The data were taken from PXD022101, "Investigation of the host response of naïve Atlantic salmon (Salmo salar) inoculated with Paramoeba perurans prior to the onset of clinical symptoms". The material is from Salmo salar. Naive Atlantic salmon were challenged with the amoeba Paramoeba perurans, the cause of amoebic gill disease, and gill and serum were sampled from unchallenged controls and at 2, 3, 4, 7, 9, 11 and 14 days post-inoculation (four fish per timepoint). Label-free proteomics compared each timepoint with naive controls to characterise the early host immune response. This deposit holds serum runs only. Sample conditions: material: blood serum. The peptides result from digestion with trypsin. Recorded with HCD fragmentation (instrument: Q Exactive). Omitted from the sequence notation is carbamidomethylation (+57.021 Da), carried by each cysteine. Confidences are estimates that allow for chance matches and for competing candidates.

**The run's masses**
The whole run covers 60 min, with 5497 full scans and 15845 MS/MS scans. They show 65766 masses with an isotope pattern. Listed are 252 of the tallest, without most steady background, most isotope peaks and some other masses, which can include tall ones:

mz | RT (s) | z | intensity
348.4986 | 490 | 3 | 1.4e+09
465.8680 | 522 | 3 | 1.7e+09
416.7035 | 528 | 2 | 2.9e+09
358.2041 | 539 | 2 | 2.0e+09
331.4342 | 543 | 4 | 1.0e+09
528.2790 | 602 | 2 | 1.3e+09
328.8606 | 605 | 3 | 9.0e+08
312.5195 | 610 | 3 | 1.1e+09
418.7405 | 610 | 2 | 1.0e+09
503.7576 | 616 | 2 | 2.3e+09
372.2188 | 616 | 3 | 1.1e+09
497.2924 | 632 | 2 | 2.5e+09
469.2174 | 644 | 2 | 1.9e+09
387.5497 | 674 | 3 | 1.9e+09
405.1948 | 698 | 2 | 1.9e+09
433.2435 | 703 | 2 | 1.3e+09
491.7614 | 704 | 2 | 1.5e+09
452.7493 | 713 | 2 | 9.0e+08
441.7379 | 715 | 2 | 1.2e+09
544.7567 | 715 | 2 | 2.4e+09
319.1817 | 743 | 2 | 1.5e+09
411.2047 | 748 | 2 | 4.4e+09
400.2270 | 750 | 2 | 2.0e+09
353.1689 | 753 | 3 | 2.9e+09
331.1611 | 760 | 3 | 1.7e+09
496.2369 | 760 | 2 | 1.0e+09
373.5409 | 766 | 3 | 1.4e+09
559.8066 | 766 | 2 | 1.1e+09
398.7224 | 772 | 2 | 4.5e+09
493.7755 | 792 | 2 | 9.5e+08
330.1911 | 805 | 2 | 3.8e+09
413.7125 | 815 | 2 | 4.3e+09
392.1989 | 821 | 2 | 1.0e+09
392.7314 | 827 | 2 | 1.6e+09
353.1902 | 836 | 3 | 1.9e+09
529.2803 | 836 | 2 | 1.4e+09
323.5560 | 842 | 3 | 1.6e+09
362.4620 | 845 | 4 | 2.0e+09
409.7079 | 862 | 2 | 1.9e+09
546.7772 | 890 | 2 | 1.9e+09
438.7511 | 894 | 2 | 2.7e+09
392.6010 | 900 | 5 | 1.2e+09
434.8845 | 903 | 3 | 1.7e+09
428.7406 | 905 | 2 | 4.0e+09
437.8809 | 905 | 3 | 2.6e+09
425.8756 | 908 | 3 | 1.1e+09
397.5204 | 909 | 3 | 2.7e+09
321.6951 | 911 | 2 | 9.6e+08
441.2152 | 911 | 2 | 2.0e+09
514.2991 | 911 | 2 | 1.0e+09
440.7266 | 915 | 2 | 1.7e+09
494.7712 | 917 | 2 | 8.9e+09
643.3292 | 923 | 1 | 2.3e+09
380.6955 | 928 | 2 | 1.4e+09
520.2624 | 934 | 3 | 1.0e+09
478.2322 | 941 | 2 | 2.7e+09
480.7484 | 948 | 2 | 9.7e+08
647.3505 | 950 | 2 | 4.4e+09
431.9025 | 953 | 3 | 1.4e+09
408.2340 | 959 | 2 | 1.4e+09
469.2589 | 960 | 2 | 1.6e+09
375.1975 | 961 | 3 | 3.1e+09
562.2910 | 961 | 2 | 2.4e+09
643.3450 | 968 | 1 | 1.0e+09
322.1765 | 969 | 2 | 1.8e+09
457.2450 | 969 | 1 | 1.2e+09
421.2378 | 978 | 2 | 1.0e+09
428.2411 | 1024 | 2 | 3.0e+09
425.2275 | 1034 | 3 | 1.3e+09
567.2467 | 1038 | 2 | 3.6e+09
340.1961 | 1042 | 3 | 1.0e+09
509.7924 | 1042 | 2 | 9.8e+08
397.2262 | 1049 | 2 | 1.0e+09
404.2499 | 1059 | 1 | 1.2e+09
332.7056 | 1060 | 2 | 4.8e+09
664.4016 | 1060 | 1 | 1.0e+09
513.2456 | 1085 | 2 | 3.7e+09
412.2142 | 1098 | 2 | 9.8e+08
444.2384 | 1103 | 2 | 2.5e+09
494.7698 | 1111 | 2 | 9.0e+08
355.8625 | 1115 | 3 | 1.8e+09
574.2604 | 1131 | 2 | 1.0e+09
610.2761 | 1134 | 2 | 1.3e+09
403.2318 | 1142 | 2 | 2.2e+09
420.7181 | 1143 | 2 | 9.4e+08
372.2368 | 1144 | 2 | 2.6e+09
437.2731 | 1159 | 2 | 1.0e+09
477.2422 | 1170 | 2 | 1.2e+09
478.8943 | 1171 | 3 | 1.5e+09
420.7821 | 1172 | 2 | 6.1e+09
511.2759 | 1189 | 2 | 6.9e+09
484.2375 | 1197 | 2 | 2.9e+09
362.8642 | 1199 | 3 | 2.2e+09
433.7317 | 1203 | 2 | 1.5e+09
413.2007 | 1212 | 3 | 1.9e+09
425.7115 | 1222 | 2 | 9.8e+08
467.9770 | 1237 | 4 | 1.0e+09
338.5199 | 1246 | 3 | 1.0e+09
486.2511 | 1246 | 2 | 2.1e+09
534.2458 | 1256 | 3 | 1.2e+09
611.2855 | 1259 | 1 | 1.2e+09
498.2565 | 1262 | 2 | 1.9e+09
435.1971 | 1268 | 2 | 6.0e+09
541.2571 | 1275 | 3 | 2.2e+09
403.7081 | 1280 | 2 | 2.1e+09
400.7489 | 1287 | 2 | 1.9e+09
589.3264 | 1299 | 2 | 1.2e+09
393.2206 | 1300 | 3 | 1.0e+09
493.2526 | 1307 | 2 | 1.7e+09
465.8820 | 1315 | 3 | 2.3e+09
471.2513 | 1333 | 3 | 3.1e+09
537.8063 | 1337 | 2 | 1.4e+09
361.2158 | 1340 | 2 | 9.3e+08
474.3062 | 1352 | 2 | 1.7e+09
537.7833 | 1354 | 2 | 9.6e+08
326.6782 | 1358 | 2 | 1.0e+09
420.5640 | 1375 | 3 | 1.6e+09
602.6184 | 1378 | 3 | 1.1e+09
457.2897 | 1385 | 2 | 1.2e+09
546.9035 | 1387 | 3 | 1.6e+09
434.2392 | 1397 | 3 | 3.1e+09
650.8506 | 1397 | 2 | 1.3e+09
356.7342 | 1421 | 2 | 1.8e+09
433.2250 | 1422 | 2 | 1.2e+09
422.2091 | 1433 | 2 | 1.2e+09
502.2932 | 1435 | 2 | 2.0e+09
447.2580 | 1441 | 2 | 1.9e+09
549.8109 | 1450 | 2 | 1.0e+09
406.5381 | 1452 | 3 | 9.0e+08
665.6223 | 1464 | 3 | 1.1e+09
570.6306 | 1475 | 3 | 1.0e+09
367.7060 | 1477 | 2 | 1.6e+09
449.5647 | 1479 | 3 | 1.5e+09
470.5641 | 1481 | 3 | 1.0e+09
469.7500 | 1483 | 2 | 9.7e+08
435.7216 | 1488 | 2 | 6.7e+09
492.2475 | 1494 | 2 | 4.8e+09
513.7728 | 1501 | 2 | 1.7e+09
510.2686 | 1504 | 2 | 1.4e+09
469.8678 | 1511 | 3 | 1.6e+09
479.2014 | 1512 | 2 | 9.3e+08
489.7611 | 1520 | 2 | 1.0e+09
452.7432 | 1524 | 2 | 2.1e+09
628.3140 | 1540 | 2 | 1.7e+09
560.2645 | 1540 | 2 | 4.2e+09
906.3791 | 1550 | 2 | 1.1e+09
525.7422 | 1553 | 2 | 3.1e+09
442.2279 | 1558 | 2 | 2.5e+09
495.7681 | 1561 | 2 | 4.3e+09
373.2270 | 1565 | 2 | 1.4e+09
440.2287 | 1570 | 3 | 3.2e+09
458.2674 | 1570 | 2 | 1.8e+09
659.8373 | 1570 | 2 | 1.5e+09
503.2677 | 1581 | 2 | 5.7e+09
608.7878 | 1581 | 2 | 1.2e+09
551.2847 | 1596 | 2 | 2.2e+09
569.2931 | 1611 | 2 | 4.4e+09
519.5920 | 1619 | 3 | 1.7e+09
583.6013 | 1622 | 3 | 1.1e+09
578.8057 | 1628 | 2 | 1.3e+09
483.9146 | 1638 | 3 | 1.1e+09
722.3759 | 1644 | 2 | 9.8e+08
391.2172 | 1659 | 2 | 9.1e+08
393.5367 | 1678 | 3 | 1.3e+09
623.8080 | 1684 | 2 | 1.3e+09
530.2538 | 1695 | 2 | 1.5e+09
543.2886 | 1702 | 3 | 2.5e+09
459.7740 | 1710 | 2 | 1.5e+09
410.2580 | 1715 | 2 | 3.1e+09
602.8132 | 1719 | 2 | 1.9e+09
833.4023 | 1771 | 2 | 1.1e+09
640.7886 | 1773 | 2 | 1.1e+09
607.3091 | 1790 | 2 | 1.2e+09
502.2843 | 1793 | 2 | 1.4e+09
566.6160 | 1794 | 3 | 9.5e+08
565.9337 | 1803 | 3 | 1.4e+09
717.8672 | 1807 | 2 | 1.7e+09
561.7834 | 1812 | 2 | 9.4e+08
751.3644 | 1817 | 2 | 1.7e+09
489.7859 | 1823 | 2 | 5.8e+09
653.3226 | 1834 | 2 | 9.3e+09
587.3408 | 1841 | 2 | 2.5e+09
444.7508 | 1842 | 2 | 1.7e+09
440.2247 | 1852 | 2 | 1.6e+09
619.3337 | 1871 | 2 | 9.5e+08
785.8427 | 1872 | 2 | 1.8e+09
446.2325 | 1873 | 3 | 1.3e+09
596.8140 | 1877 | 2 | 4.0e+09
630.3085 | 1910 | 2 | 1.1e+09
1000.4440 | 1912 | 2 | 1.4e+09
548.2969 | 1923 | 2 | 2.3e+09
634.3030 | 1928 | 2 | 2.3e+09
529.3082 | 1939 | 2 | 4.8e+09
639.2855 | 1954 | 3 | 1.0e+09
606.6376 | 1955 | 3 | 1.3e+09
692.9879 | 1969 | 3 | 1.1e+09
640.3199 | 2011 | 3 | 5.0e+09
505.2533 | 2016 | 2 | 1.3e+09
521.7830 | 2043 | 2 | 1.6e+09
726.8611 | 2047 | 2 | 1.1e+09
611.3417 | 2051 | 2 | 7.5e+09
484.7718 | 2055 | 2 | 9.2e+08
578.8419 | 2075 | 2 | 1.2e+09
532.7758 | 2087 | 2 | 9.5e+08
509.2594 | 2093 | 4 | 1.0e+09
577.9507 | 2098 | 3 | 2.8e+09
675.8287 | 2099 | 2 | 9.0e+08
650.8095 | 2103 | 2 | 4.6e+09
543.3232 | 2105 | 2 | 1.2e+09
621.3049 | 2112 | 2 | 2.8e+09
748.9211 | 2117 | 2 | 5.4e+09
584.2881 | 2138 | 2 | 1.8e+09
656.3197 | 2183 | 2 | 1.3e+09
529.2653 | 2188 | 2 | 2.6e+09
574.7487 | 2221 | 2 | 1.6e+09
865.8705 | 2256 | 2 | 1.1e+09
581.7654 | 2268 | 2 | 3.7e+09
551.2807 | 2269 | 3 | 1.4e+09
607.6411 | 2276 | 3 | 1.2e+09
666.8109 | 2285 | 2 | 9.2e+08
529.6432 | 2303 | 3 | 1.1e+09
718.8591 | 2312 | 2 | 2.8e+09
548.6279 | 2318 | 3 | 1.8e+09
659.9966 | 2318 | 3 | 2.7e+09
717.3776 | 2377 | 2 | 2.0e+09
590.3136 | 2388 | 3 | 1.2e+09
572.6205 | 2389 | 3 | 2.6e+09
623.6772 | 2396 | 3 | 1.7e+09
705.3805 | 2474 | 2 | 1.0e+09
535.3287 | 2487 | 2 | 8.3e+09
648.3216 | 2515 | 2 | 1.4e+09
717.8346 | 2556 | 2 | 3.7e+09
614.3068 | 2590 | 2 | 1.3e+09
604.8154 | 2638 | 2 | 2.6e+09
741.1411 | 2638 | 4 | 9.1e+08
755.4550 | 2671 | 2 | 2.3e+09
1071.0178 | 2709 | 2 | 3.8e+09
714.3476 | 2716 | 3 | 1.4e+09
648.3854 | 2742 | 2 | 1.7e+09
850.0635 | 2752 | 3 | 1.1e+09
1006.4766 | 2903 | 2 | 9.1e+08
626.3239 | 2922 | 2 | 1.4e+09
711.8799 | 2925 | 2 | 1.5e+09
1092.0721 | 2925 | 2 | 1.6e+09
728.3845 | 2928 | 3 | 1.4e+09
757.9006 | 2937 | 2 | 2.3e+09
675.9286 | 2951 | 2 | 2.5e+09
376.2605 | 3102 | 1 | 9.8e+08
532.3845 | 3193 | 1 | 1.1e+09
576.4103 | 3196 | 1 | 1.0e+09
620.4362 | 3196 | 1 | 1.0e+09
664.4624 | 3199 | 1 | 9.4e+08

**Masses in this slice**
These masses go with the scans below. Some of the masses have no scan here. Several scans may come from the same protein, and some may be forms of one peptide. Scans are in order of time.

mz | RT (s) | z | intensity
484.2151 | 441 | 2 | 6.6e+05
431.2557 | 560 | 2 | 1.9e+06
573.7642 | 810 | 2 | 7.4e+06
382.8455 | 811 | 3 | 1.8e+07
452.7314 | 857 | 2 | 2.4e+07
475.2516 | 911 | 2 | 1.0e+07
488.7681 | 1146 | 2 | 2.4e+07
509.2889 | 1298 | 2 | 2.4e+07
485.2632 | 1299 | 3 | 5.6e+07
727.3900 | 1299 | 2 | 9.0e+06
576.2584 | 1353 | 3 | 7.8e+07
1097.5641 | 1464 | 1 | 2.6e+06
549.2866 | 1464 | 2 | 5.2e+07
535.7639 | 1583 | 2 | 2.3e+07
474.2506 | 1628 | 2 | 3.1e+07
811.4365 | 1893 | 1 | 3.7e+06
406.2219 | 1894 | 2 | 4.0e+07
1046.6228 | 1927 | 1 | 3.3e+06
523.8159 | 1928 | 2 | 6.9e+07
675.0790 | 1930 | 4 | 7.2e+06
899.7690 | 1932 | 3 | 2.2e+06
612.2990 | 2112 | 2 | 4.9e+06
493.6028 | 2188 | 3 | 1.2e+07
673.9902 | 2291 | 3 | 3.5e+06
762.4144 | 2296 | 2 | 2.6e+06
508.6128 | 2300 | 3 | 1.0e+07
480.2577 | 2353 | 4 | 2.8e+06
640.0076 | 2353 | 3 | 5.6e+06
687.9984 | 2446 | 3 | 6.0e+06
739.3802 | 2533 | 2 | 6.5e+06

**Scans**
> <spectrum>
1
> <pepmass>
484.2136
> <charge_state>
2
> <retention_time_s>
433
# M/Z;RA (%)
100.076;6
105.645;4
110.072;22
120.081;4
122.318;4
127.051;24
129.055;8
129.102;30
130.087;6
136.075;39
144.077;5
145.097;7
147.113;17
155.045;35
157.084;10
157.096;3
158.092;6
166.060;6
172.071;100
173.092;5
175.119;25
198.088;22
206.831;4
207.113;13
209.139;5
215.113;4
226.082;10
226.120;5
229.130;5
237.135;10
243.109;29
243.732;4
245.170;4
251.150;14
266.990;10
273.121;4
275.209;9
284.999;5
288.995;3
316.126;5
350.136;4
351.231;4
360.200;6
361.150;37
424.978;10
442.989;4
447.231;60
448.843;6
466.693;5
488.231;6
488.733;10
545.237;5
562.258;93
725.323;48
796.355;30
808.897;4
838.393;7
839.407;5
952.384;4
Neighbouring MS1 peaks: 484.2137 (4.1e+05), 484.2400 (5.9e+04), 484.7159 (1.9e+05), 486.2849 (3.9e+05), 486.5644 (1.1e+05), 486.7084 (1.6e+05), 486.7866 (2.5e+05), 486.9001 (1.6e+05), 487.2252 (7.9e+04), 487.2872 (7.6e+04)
Peptide call: GNAYDSNAR [secure]
Annotated peaks: 136.075 (imm. Y), 144.077 (a2), 155.045 (b2-NH3), 158.092 (y1-NH3), 172.071 (b2), 175.119 (y1), 215.113 (a3), 226.082 (b3-NH3), 229.130 (y2-NH3), 243.109 (b3), 273.121 (y5-NH3++), 350.136 (AYD internal), 360.200 (y3), 447.231 (y4), 545.237 (y5-NH3), 562.258 (y5), 725.323 (y6), 796.355 (y7)

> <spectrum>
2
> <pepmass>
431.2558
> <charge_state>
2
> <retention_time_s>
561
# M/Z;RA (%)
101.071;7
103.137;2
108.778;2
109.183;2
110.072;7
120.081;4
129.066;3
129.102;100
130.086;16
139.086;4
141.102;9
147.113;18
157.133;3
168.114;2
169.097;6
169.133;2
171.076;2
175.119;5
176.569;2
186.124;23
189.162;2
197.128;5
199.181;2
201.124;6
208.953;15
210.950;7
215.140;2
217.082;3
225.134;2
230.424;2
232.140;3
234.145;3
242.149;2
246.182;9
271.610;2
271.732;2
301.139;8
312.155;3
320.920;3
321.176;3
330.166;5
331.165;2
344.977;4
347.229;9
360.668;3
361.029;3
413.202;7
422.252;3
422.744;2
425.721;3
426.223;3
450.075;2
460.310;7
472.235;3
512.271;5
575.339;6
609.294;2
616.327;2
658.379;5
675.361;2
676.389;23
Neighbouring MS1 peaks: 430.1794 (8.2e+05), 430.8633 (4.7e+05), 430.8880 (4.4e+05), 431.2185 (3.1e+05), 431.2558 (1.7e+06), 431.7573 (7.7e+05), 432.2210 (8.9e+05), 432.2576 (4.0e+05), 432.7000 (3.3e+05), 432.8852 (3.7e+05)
Peptide call: GKTDITVK [secure]
Annotated peaks: 129.102 (y1-H2O), 130.086 (y1-NH3), 147.113 (y1), 168.114 (b2-H2O), 169.097 (b2-NH3), 186.124 (b2), 246.182 (y2), 312.155 (TDI-H2O internal), 330.166 (TDI internal), 347.229 (y3), 422.252 (precursor-H2O++), 422.744 (precursor-NH3++), 460.310 (y4), 575.339 (y5), 616.327 (b6), 658.379 (y6-H2O), 676.389 (y6)

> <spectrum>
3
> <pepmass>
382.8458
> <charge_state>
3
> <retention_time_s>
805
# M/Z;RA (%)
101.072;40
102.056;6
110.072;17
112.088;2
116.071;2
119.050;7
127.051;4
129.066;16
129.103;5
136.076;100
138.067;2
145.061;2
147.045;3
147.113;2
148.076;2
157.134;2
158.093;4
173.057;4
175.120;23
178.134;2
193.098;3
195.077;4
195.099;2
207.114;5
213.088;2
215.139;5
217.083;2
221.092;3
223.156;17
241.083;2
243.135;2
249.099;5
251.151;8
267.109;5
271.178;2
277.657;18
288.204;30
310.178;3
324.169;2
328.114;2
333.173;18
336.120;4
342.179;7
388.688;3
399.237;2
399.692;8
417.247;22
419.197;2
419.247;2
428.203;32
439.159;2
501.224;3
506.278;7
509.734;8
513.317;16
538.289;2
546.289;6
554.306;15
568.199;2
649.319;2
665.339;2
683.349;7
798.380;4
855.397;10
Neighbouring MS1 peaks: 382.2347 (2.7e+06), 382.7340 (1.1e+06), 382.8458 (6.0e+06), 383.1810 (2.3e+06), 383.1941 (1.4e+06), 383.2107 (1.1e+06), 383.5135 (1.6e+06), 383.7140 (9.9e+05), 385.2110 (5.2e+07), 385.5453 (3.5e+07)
Peptide call: GAYGDEHELR [probable]
Annotated peaks: 101.072 (a2), 102.056 (imm. E), 110.072 (imm. H), 112.088 (imm. R-NH3), 129.066 (b2), 136.076 (imm. Y), 145.061 (GD-CO internal), 158.093 (y1-NH3), 173.057 (GD internal), 175.120 (y1), 193.098 (YG-CO internal), 215.139 (EL-CO internal), 221.092 (YG internal), 243.135 (EL internal), 249.099 (EH-H2O internal), 267.109 (EH internal), 271.178 (y2-NH3), 277.657 (y4++), 288.204 (y2), 333.173 (y5-H2O++), 336.120 (YGD internal), 342.179 (y5++), 399.237 (y3-H2O), 399.692 (y6++), 417.247 (y3), 419.197 (y7-H2O++), 428.203 (y7++), 439.159 (GDEH internal), 501.224 (y8-NH3++), 509.734 (y8++), 554.306 (y4), 665.339 (y5-H2O), 683.349 (y5), 798.380 (y6), 855.397 (y7)

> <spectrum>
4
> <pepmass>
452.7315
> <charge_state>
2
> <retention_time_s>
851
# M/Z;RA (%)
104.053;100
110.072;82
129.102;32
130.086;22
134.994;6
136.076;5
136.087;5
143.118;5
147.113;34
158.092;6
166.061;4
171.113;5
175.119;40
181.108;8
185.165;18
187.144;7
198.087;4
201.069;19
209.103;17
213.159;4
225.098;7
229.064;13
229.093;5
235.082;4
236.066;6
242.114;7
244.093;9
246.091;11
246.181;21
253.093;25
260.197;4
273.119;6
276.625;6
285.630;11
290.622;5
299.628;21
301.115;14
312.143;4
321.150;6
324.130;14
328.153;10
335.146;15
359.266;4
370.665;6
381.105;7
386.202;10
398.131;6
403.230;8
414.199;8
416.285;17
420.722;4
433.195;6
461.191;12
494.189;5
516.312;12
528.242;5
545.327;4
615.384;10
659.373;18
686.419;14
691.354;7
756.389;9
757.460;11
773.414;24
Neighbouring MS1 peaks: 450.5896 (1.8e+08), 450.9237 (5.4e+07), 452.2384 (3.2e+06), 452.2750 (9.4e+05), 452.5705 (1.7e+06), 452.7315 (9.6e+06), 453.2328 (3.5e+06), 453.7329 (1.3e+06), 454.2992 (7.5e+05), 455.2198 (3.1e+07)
Peptide call: MNNEGLVK [secure]
Annotated peaks: 104.053 (imm. M), 129.102 (y1-H2O), 130.086 (y1-NH3), 147.113 (y1), 229.064 (b2-NH3), 246.091 (b2), 246.181 (y2), 301.115 (NEG internal), 359.266 (y3), 414.199 (NEGL internal), 416.285 (y4), 545.327 (y5), 659.373 (y6), 756.389 (y7-NH3), 773.414 (y7)

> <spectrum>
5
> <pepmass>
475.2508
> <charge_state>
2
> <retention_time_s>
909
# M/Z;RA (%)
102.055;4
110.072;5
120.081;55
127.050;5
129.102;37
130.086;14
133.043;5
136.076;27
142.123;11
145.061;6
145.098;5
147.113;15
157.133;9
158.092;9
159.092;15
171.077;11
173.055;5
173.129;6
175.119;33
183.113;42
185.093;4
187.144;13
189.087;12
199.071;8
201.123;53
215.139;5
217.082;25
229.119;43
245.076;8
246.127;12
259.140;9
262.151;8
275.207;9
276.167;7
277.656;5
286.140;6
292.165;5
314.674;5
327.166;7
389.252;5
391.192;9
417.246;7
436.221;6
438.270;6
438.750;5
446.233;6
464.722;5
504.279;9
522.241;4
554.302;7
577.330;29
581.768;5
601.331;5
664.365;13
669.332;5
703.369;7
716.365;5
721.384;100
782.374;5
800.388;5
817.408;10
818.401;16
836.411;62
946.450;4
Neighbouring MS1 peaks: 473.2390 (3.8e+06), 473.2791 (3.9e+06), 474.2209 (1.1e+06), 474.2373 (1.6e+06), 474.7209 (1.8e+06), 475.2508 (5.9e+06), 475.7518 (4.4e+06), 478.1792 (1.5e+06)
Peptide call: LDGSTSLTR [secure]
Annotated peaks: 127.050 (GS-H2O internal), 145.061 (GS internal), 158.092 (y1-NH3), 171.077 (ST-H2O internal), 173.055 (DG internal), 175.119 (y1), 187.144 (LT-CO internal), 189.087 (ST internal), 201.123 (a2), 215.139 (LT internal), 229.119 (b2), 259.140 (y2-NH3), 276.167 (y2), 286.140 (b3), 389.252 (y3), 577.330 (y5), 664.365 (y6), 703.369 (y7-H2O), 721.384 (y7), 818.401 (y8-H2O), 836.411 (y8)

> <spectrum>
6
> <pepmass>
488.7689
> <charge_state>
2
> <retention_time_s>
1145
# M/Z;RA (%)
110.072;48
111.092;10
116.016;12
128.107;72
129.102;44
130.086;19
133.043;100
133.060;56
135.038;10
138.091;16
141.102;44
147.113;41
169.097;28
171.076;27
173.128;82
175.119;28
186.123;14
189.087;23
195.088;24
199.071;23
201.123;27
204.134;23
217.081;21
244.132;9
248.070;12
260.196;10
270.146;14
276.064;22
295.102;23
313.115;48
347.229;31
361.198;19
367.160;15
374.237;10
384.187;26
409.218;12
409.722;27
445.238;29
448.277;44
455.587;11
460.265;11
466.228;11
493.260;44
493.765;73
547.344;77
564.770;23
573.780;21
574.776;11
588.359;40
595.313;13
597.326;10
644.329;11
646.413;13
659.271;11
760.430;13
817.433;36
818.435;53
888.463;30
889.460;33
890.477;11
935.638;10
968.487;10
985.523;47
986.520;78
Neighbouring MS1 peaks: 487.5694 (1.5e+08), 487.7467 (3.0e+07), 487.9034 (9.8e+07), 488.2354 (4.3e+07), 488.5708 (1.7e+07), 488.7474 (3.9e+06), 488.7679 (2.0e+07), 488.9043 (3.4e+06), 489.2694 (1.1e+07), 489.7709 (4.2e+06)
Peptide call: ESNVVTSLK [secure]
Annotated peaks: 129.102 (y1-H2O), 130.086 (y1-NH3), 147.113 (y1), 189.087 (a2), 199.071 (b2-H2O), 217.081 (b2), 260.196 (y2), 313.115 (b3-H2O), 347.229 (y3), 448.277 (y4), 547.344 (y5), 646.413 (y6)
Likely also present: VTDCPAGGDKVWR, 3+, precursor 487.57. Ions: 175.119 (y1), 201.123 (b2), 361.198 (y2), 460.265 (y3), 588.359 (y4), 817.433 (y7), 888.463 (y8), 985.523 (y9)

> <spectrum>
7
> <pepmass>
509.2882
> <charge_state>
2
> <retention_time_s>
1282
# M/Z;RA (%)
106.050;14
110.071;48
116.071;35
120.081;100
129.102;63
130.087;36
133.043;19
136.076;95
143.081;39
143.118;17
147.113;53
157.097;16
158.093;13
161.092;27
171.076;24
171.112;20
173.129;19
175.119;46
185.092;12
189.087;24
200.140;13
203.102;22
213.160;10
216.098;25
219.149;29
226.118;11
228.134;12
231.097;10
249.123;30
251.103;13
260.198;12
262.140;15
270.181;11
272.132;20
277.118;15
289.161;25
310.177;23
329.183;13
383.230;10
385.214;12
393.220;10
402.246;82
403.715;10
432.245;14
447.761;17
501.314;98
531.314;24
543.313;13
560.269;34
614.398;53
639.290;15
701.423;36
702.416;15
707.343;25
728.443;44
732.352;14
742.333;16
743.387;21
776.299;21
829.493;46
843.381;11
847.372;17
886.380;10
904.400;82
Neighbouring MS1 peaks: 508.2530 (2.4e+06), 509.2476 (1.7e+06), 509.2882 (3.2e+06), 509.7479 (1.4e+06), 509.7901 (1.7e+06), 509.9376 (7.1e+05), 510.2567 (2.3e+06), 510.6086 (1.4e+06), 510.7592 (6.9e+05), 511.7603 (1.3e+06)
Peptide call: STTNLVLNR [secure]
Annotated peaks: 158.093 (y1-NH3), 161.092 (a2), 171.076 (b2-H2O), 175.119 (y1), 189.087 (b2), 262.140 (a3), 272.132 (y2-NH3), 289.161 (y2), 329.183 (TNL internal), 402.246 (y3), 501.314 (y4), 614.398 (y5), 728.443 (y6), 829.493 (y7)

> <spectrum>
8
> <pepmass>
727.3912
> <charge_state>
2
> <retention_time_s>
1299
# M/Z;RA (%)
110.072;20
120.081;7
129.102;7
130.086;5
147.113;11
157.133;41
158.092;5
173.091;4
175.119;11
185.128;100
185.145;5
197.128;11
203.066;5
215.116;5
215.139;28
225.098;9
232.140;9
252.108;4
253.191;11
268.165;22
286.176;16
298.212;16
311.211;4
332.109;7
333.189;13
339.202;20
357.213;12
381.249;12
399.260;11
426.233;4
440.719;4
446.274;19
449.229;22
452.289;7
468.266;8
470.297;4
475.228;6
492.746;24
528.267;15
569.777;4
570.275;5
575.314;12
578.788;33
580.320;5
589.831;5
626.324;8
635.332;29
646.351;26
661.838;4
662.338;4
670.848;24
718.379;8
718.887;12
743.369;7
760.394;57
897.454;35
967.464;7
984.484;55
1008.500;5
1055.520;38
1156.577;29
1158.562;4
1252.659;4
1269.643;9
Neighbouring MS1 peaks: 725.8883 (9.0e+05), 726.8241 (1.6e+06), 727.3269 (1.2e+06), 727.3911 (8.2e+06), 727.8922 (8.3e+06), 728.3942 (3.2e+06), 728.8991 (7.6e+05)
Peptide call: IALTASHNAELTGR [secure]
Annotated peaks: 110.072 (imm. H), 157.133 (a2), 158.092 (y1-NH3), 173.091 (TA internal), 175.119 (y1), 185.128 (b2), 197.128 (LT-H2O internal), 215.116 (y2-NH3), 215.139 (LT internal), 225.098 (SH internal), 232.140 (y2), 252.108 (HN internal), 268.165 (ALT-H2O internal), 286.176 (ALT internal), 298.212 (b3), 333.189 (y3), 357.213 (ALTA internal), 381.249 (b4-H2O), 399.260 (b4), 440.719 (y8-NH3++), 446.274 (y4), 449.229 (y8++), 452.289 (b5-H2O), 470.297 (b5), 492.746 (y9++), 528.267 (y10++), 569.777 (y11-H2O++), 570.275 (y11-NH3++), 575.314 (y5), 578.788 (y11++), 626.324 (y12-H2O++), 635.332 (y12++), 646.351 (y6), 661.838 (y13-H2O++), 662.338 (y13-NH3++), 670.848 (y13++), 718.379 (precursor-H2O++), 718.887 (precursor-H2O++ 13C), 743.369 (y7-NH3), 760.394 (y7), 897.454 (y8), 967.464 (y9-NH3), 984.484 (y9), 1055.520 (y10), 1156.577 (y11), 1269.643 (y12)

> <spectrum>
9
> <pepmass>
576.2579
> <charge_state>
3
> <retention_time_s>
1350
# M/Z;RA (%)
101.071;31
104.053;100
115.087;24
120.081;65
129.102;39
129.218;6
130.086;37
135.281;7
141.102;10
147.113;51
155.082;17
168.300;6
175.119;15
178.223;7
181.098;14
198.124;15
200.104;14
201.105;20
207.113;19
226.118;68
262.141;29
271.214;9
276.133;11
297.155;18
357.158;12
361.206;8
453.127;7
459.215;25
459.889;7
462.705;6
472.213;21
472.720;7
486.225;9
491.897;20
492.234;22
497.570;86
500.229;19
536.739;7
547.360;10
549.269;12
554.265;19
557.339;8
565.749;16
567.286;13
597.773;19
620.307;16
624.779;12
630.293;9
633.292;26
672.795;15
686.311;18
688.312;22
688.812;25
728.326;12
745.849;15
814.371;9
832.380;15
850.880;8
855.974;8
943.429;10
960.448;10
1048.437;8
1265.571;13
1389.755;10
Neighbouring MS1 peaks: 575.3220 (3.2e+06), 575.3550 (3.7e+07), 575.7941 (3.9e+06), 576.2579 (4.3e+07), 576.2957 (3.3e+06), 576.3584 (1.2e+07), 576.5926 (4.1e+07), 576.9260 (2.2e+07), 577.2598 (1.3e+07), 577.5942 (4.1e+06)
Peptide call: unknown

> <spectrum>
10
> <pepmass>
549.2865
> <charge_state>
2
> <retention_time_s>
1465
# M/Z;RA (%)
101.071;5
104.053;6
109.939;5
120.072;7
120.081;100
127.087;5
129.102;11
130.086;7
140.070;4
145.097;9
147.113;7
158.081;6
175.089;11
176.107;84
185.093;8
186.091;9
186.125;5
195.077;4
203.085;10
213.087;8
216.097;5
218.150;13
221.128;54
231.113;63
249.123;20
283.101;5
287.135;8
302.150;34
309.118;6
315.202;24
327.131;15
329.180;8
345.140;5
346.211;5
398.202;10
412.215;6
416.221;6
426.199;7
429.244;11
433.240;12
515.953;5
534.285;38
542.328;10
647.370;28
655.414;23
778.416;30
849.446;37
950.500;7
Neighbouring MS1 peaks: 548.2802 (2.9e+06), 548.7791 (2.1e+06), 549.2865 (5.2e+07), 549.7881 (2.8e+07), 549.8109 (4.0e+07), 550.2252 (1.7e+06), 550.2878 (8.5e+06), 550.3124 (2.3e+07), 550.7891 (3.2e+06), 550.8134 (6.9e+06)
Peptide call: FTAMLTSQAK [secure]
Annotated peaks: 101.071 (imm. Q), 104.053 (imm. M), 120.081 (imm. F), 129.102 (y1-H2O), 130.086 (y1-NH3), 147.113 (y1), 175.089 (AM-CO internal), 203.085 (AM internal), 216.097 (SQ internal), 218.150 (y2), 221.128 (a2), 231.113 (b2-H2O), 249.123 (b2), 287.135 (SQA internal), 302.150 (b3-H2O), 329.180 (y3-NH3), 346.211 (y3), 416.221 (y4-NH3), 433.240 (y4), 534.285 (y5), 647.370 (y6), 778.416 (y7), 849.446 (y8), 950.500 (y9)
Likely also present: ETNVLLNPAK, 2+, precursor 549.81. Ions: 315.202 (y3), 345.140 (b3), 429.244 (y4), 542.328 (y5), 655.414 (y6)

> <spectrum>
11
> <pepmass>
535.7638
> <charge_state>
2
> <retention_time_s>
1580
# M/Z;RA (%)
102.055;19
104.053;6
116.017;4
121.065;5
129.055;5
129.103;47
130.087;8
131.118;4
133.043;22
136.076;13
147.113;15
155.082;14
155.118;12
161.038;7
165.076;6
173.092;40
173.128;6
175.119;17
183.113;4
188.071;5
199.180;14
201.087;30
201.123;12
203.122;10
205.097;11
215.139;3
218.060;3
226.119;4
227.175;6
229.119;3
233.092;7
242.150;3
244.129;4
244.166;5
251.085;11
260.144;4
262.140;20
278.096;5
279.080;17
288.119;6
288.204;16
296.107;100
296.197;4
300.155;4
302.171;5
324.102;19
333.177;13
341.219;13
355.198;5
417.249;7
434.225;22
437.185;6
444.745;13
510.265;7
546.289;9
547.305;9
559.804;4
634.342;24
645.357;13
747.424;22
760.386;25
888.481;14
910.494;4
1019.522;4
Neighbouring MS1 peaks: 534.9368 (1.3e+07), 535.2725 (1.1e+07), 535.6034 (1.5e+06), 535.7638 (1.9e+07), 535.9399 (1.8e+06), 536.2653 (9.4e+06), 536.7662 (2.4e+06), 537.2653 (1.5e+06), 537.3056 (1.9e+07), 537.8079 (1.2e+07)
Peptide call: CYLSITADK [secure]
Annotated peaks: 129.103 (y1-H2O), 130.087 (y1-NH3), 133.043 (a1), 136.076 (imm. Y), 147.113 (y1), 244.129 (y2-H2O), 262.140 (y2), 288.119 (TAD internal), 296.107 (a2), 302.171 (SIT internal), 324.102 (b2), 333.177 (y3), 434.225 (y4), 437.185 (b3), 547.305 (y5), 634.342 (y6), 747.424 (y7), 910.494 (y8)

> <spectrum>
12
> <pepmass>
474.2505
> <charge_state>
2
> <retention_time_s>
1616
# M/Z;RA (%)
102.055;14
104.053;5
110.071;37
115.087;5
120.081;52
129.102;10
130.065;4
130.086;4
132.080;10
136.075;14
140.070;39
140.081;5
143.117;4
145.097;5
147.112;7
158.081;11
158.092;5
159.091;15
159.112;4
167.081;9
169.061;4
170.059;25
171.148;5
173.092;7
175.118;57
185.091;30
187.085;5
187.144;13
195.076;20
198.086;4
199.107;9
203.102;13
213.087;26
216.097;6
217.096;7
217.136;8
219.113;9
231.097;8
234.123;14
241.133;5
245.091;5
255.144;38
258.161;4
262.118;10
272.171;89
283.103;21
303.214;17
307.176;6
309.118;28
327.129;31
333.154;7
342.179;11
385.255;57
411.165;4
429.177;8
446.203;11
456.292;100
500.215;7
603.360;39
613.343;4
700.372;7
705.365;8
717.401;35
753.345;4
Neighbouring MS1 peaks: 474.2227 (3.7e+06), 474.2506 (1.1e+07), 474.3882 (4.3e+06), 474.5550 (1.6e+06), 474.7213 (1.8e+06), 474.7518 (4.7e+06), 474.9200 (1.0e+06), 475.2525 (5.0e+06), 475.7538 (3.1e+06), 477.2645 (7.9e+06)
Peptide call: ETNFALPR [secure]
Annotated peaks: 102.055 (a1), 120.081 (imm. F), 158.092 (y1-NH3), 175.118 (y1), 198.086 (TN-H2O internal), 203.102 (a2), 213.087 (b2-H2O), 216.097 (TN internal), 219.113 (FA internal), 231.097 (b2), 234.123 (NF-CO internal), 255.144 (y2-NH3), 262.118 (NF internal), 272.171 (y2), 327.129 (b3-H2O), 333.154 (NFA internal), 385.255 (y3), 456.292 (y4), 603.360 (y5), 700.372 (y6-NH3), 717.401 (y6)

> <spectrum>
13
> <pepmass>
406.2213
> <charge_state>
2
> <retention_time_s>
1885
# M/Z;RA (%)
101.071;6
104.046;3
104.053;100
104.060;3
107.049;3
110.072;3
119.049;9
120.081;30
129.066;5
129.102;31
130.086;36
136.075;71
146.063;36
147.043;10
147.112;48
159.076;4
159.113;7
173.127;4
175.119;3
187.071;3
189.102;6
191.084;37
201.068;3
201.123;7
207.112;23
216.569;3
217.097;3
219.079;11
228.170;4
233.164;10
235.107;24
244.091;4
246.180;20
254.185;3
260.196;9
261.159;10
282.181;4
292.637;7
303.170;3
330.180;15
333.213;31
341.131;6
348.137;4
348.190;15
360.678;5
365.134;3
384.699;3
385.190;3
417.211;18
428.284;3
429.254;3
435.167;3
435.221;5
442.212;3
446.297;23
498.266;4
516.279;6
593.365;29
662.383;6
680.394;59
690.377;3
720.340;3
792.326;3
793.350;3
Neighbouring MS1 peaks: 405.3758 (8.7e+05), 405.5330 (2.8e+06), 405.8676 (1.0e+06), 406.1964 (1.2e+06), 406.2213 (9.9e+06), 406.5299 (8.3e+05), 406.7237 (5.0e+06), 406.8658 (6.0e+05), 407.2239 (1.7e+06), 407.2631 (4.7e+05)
Peptide call: MSFLSVK [secure]
Annotated peaks: 104.053 (imm. M), 120.081 (imm. F), 129.102 (y1-H2O), 130.086 (y1-NH3), 147.112 (y1), 173.127 (LS-CO internal), 191.084 (a2), 201.068 (b2-H2O), 201.123 (LS internal), 207.112 (SF-CO internal), 217.097 (SF-H2O internal), 219.079 (b2), 228.170 (y2-H2O), 233.164 (FL-CO internal), 235.107 (SF internal), 246.180 (y2), 261.159 (FL internal), 330.180 (SFL-H2O internal), 333.213 (y3), 348.137 (b3-H2O), 348.190 (SFL internal), 428.284 (y4-H2O), 435.221 (SFLS internal), 446.297 (y4), 593.365 (y5), 662.383 (y6-H2O), 680.394 (y6)

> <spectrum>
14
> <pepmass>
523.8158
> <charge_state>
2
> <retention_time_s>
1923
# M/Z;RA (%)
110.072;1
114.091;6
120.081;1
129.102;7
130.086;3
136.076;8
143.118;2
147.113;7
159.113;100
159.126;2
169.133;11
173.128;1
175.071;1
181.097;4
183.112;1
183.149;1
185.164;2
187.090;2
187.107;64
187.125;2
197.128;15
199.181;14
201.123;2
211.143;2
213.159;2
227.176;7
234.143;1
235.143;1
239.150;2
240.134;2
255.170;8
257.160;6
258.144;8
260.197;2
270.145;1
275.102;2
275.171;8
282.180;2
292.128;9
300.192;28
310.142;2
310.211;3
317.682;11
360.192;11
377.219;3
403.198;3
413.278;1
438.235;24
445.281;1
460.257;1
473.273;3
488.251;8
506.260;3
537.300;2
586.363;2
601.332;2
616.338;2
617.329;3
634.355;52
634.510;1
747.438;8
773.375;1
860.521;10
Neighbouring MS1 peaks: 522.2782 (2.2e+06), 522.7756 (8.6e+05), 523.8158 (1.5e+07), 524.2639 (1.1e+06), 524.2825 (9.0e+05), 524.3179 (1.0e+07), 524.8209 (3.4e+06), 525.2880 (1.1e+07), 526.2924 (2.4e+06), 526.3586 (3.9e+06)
Peptide call: SVLLPVYQK [secure]
Annotated peaks: 129.102 (y1-H2O), 130.086 (y1-NH3), 136.076 (imm. Y), 147.113 (y1), 159.113 (a2), 169.133 (PV-CO internal), 183.149 (LP-CO internal), 185.164 (VL-CO internal), 187.107 (b2), 197.128 (PV internal), 199.181 (LL-CO internal), 211.143 (LP internal), 213.159 (VL internal), 227.176 (LL internal), 257.160 (y2-H2O), 258.144 (y2-NH3), 275.171 (y2), 282.180 (b3-H2O), 292.128 (YQ internal), 300.192 (b3), 310.211 (LPV internal), 317.682 (y5++), 360.192 (PVY internal), 413.278 (b4), 438.235 (y3), 473.273 (LPVY internal), 488.251 (PVYQ internal), 537.300 (y4), 617.329 (y5-NH3), 634.355 (y5), 747.438 (y6), 860.521 (y7)

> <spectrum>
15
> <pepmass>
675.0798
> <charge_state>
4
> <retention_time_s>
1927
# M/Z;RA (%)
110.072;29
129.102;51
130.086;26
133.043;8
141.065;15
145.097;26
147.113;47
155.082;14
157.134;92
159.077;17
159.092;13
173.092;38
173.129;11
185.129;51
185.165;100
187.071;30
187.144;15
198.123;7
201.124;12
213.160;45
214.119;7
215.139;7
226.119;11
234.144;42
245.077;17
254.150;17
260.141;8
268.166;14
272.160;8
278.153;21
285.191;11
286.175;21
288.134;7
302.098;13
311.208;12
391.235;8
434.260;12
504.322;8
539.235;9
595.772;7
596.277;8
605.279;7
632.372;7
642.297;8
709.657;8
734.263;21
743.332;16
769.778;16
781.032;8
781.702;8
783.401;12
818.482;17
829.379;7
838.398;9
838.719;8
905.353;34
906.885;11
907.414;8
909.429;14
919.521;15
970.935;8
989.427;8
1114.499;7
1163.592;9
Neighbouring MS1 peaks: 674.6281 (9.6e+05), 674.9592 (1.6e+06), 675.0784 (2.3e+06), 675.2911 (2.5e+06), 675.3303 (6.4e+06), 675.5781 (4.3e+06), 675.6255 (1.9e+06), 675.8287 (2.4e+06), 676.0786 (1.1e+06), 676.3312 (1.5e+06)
Peptide call: LATALTWEHQNIEGSHDCTVSLSK [probable]
Annotated peaks: 110.072 (imm. H), 129.102 (y1-H2O), 130.086 (y1-NH3), 133.043 (imm. C(cam)), 147.113 (y1), 157.134 (a2), 159.092 (imm. W), 185.129 (b2), 234.144 (y2), 268.166 (b3-H2O), 286.175 (b3), 434.260 (y4), 595.772 (y11++), 596.277 (y11++ 13C), 709.657 (y18+++), 743.332 (y19+++), 781.032 (y20+++), 829.379 (y15-NH3++), 838.398 (y22+++), 909.429 (y8), 970.935 (y17++), 1114.499 (y19++)

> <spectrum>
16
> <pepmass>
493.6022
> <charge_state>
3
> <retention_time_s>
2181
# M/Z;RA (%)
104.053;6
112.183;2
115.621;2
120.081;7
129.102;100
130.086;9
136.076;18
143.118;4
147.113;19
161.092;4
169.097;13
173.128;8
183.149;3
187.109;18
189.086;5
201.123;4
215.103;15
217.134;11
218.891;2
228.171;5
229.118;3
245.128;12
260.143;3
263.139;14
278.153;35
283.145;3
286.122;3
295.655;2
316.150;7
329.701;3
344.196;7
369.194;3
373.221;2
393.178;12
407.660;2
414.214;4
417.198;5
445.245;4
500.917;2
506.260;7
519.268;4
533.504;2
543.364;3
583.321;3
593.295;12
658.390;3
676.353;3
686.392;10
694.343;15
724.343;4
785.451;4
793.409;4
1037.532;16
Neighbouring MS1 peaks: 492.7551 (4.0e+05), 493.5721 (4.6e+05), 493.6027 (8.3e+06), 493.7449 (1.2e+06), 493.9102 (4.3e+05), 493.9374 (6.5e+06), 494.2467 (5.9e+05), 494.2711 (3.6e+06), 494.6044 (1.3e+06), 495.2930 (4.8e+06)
Peptide call: VDVKPFVTSIDMK [secure]
Annotated peaks: 104.053 (imm. M), 120.081 (imm. F), 129.102 (y1-H2O), 130.086 (y1-NH3), 147.113 (y1), 161.092 (TS-CO internal), 173.128 (VT-CO internal), 187.109 (a2), 189.086 (TS internal), 201.123 (VT internal), 215.103 (b2), 217.134 (PF-CO internal), 228.171 (VK internal), 229.118 (ID internal), 245.128 (PF internal), 260.143 (y2-H2O), 278.153 (y2), 316.150 (SID internal), 344.196 (PFV internal), 373.221 (KPF internal), 393.178 (y3), 417.198 (TSID internal), 445.245 (PFVT internal), 506.260 (y4), 519.268 (y9++), 583.321 (y10++), 593.295 (y5), 658.390 (a6), 686.392 (b6), 694.343 (y6), 785.451 (b7), 793.409 (y7), 1037.532 (y9)

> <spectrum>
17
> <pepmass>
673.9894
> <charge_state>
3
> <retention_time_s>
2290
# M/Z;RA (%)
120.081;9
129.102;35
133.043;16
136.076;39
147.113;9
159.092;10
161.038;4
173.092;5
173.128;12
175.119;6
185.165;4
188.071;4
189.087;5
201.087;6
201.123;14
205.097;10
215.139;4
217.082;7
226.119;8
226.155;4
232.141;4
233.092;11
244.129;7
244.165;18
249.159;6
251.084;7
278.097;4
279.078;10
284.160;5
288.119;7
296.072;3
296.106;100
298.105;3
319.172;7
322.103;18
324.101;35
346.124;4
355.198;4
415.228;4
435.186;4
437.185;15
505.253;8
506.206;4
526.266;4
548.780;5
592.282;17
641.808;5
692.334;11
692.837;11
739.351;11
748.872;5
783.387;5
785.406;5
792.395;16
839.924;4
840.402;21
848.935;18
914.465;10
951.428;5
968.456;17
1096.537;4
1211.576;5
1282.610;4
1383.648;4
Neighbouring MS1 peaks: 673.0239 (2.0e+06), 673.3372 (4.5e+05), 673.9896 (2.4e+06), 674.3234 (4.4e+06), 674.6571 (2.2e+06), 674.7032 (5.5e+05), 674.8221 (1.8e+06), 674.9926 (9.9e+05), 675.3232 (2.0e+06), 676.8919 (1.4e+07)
Relative to scan 11, the neutral mass is about 949.43 Da heavier. Recurring here: that scan's b2 and b3. Moved by the same mass: that scan's y1 to 1096.537 (y9 here), y2 to 1211.576 (y10 here), y3 to 1282.610 (y11 here), y4 to 1383.648 (y12 here).
Peptide call: CYLSITADKQTFSWSGR [secure]
Annotated peaks: 120.081 (imm. F), 133.043 (a1), 136.076 (imm. Y), 159.092 (imm. W), 173.092 (TA internal), 173.128 (LS-CO internal), 175.119 (y1), 201.123 (LS internal), 215.139 (IT internal), 232.141 (y2), 244.129 (DK internal), 288.119 (TAD internal), 296.106 (a2), 319.172 (y3), 324.101 (b2), 437.185 (b3), 505.253 (y4), 506.206 (b4-H2O), 548.780 (y9++), 592.282 (y5), 641.808 (y11++), 692.334 (y12++), 692.837 (y12++ 13C), 739.351 (y6), 748.872 (y13++), 783.387 (y14-H2O++), 792.395 (y14++), 839.924 (y15-H2O++), 840.402 (y7), 848.935 (y15++), 951.428 (y8-NH3), 968.456 (y8), 1096.537 (y9), 1211.576 (y10), 1282.610 (y11), 1383.648 (y12)

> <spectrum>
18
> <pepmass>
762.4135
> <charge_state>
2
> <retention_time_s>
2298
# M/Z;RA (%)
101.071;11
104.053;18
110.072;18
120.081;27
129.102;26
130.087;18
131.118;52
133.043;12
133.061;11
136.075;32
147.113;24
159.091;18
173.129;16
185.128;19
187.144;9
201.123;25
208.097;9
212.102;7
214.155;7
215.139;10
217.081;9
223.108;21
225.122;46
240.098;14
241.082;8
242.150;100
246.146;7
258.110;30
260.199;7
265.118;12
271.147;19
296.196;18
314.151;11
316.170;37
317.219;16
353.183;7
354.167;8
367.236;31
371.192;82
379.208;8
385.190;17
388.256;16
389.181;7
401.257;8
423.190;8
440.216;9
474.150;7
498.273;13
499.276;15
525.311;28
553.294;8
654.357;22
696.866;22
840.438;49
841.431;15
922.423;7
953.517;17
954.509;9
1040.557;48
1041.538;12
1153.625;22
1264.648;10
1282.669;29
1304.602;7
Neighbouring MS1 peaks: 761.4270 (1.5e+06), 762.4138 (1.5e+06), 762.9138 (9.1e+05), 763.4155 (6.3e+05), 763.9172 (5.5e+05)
Peptide call: IQELSLWEHAGLK [secure]
Annotated peaks: 101.071 (imm. Q), 110.072 (imm. H), 129.102 (y1-H2O), 130.087 (y1-NH3), 147.113 (y1), 159.091 (imm. W), 173.129 (LS-CO internal), 201.123 (LS internal), 214.155 (a2), 225.122 (b2-NH3), 240.098 (QE-H2O internal), 242.150 (b2), 258.110 (QE internal), 260.199 (y2), 317.219 (y3), 353.183 (b3-H2O), 354.167 (b3-NH3), 371.192 (b3), 379.208 (HAGL internal), 388.256 (y4), 525.311 (y5), 553.294 (b5-H2O), 654.357 (y6), 696.866 (y12-H2O++), 840.438 (y7), 953.517 (y8), 1040.557 (y9), 1153.625 (y10), 1264.648 (b11), 1282.669 (y11)

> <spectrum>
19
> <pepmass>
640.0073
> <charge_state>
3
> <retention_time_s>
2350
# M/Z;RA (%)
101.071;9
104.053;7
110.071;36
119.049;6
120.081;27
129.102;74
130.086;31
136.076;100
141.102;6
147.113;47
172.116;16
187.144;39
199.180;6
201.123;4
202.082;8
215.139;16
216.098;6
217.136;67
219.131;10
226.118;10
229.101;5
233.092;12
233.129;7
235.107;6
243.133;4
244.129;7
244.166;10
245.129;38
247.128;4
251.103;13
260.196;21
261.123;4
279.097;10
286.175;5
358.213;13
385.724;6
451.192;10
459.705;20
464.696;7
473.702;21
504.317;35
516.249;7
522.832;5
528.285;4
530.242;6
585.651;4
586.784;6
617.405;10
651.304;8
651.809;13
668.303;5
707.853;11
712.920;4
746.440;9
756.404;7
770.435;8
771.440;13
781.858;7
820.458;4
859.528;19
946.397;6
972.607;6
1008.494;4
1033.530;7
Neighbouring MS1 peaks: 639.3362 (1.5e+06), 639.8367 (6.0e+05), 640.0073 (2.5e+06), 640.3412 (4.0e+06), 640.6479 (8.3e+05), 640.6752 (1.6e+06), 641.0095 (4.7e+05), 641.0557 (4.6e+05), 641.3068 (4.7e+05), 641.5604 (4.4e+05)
Peptide call: YDKNSNSHIIELPFIK [secure]
Annotated peaks: 110.071 (imm. H), 120.081 (imm. F), 129.102 (y1-H2O), 130.086 (y1-NH3), 136.076 (imm. Y), 147.113 (y1), 202.082 (NS internal), 215.139 (IE-CO internal), 243.133 (IE internal), 244.129 (DK internal), 245.129 (PF internal), 251.103 (a2), 260.196 (y2), 261.123 (b4++), 279.097 (b2), 358.213 (LPF internal), 464.696 (b8-H2O++), 473.702 (b8++), 504.317 (y4), 530.242 (b9++), 585.651 (y15+++), 586.784 (b10++), 617.405 (y5), 651.304 (b11++), 651.809 (b11++ 13C), 707.853 (b12++), 746.440 (y6), 756.404 (y13++), 820.458 (y14++), 859.528 (y7), 946.397 (b8), 972.607 (y8)

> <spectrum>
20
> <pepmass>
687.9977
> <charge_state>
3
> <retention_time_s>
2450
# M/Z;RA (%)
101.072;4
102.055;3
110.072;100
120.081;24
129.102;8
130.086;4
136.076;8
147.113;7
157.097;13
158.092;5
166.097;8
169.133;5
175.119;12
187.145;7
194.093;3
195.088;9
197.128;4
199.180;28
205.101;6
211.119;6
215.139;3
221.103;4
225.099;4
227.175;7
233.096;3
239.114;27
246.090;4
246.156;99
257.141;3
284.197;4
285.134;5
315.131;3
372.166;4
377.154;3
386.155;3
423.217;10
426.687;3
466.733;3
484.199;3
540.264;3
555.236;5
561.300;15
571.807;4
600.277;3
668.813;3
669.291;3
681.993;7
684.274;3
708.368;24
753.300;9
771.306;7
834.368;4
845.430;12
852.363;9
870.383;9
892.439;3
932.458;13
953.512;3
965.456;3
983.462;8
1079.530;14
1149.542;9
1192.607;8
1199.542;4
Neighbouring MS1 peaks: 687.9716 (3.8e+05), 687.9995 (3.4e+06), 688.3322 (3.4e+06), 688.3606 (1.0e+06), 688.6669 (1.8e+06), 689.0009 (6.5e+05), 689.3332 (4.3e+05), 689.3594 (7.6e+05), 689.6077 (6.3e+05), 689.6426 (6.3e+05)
Peptide call: HTMNAESVIFSHFTVDAR [secure]
Annotated peaks: 102.055 (imm. E), 110.072 (imm. H), 120.081 (imm. F), 158.092 (y1-NH3), 175.119 (y1), 205.101 (TM-CO internal), 211.119 (a2), 221.103 (b2-H2O), 225.099 (SH internal), 233.096 (TM internal), 239.114 (b2), 246.090 (MN internal), 246.156 (y2), 257.141 (HF-CO internal), 285.134 (HF internal), 315.131 (NAE internal), 372.166 (FSH internal), 377.154 (b7-H2O++), 386.155 (b7++), 423.217 (y7++), 426.687 (b8-H2O++), 466.733 (y8++), 484.199 (b4), 540.264 (y9++), 555.236 (b5), 561.300 (y5), 600.277 (b11-H2O++), 668.813 (b12-H2O++), 681.993 (precursor-H2O+++), 684.274 (b6), 708.368 (y6), 753.300 (b7-H2O), 771.306 (b7), 845.430 (y7), 852.363 (b8-H2O), 870.383 (b8), 932.458 (y8), 965.456 (b9-H2O), 983.462 (b9), 1079.530 (y9), 1192.607 (y10), 1199.542 (b11-H2O)

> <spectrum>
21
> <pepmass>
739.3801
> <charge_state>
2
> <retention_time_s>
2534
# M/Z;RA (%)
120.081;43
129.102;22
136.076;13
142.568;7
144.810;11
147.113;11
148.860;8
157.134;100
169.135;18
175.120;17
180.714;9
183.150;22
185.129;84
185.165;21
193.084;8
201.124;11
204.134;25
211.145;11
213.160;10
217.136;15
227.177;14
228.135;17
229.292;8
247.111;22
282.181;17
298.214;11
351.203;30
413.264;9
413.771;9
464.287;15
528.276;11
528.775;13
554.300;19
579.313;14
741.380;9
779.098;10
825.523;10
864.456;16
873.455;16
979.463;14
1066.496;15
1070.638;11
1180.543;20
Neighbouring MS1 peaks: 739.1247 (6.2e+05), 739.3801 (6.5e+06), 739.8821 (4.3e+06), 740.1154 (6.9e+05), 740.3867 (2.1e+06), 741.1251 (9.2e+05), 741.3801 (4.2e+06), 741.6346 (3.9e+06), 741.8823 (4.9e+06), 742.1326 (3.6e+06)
Peptide call: AIINSDGEVDLFGK [secure]
Annotated peaks: 120.081 (imm. F), 129.102 (y1-H2O), 147.113 (y1), 157.134 (a2), 185.129 (b2), 204.134 (y2), 227.177 (II internal), 228.135 (IN internal), 298.214 (b3), 351.203 (y3), 464.287 (y4), 579.313 (y5), 864.456 (y8), 979.463 (y9), 1066.496 (y10), 1180.543 (y11)

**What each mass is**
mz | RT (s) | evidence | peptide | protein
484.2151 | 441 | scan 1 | GNAYDSNAR | apoba
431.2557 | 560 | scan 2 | GKTDITVK | apoba
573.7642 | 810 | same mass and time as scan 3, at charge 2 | GAYGDEHELR | apoba
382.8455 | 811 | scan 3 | GAYGDEHELR | apoba
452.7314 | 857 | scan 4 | MNNEGLVK | apoba
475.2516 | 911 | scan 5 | LDGSTSLTR | apoba
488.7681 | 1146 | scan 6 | ESNVVTSLK | apoba
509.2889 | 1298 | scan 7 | STTNLVLNR | apoba
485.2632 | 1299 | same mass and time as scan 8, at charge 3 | IALTASHNAELTGR | apoba
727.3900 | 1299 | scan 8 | IALTASHNAELTGR | apoba
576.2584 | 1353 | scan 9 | unknown | -
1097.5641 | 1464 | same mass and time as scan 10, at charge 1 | FTAMLTSQAK | apoba
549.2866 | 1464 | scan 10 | FTAMLTSQAK | apoba
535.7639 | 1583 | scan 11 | CYLSITADK | apoba
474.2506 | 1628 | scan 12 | ETNFALPR | apoba
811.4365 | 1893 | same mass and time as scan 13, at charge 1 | MSFLSVK | apoba
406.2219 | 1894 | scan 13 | MSFLSVK | apoba
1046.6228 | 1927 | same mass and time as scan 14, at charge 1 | SVLLPVYQK | apoba
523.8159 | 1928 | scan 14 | SVLLPVYQK | apoba
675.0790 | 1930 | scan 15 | LATALTWEHQNIEGSHDCTVSLSK | apoba
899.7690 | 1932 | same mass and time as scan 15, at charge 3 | LATALTWEHQNIEGSHDCTVSLSK | apoba
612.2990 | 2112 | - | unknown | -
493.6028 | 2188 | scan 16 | VDVKPFVTSIDMK | apoba
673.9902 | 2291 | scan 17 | CYLSITADKQTFSWSGR | apoba
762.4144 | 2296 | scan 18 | IQELSLWEHAGLK | apoba
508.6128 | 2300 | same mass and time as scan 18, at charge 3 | IQELSLWEHAGLK | apoba
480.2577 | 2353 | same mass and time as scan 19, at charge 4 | YDKNSNSHIIELPFIK | apoba
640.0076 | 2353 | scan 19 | YDKNSNSHIIELPFIK | apoba
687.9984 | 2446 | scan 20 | HTMNAESVIFSHFTVDAR | apoba
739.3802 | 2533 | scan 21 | AIINSDGEVDLFGK | apoba

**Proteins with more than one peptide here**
- Scans 1, 2, 3, 4, 5, 6, 7, 8, 10, 11, 12, 13, 14, 15, 16, 17, 18, 19, 20 and 21: 20 peptides of Apolipoprotein B-100 (apoba, A0A1S3SQ44). These scans cover residues 1677-1694, 1747-1759, 1769-1776, 1790-1799, 1871-1884, 2005-2020, 2721-2730, 2904-2921, 2947-2960, 3079-3091, 3312-3320, 3326-3349, 3429-3436, 3560-3576, 3614-3622, 3775-3781, 3873-3881 and 4135-4142 of its 4369 residues.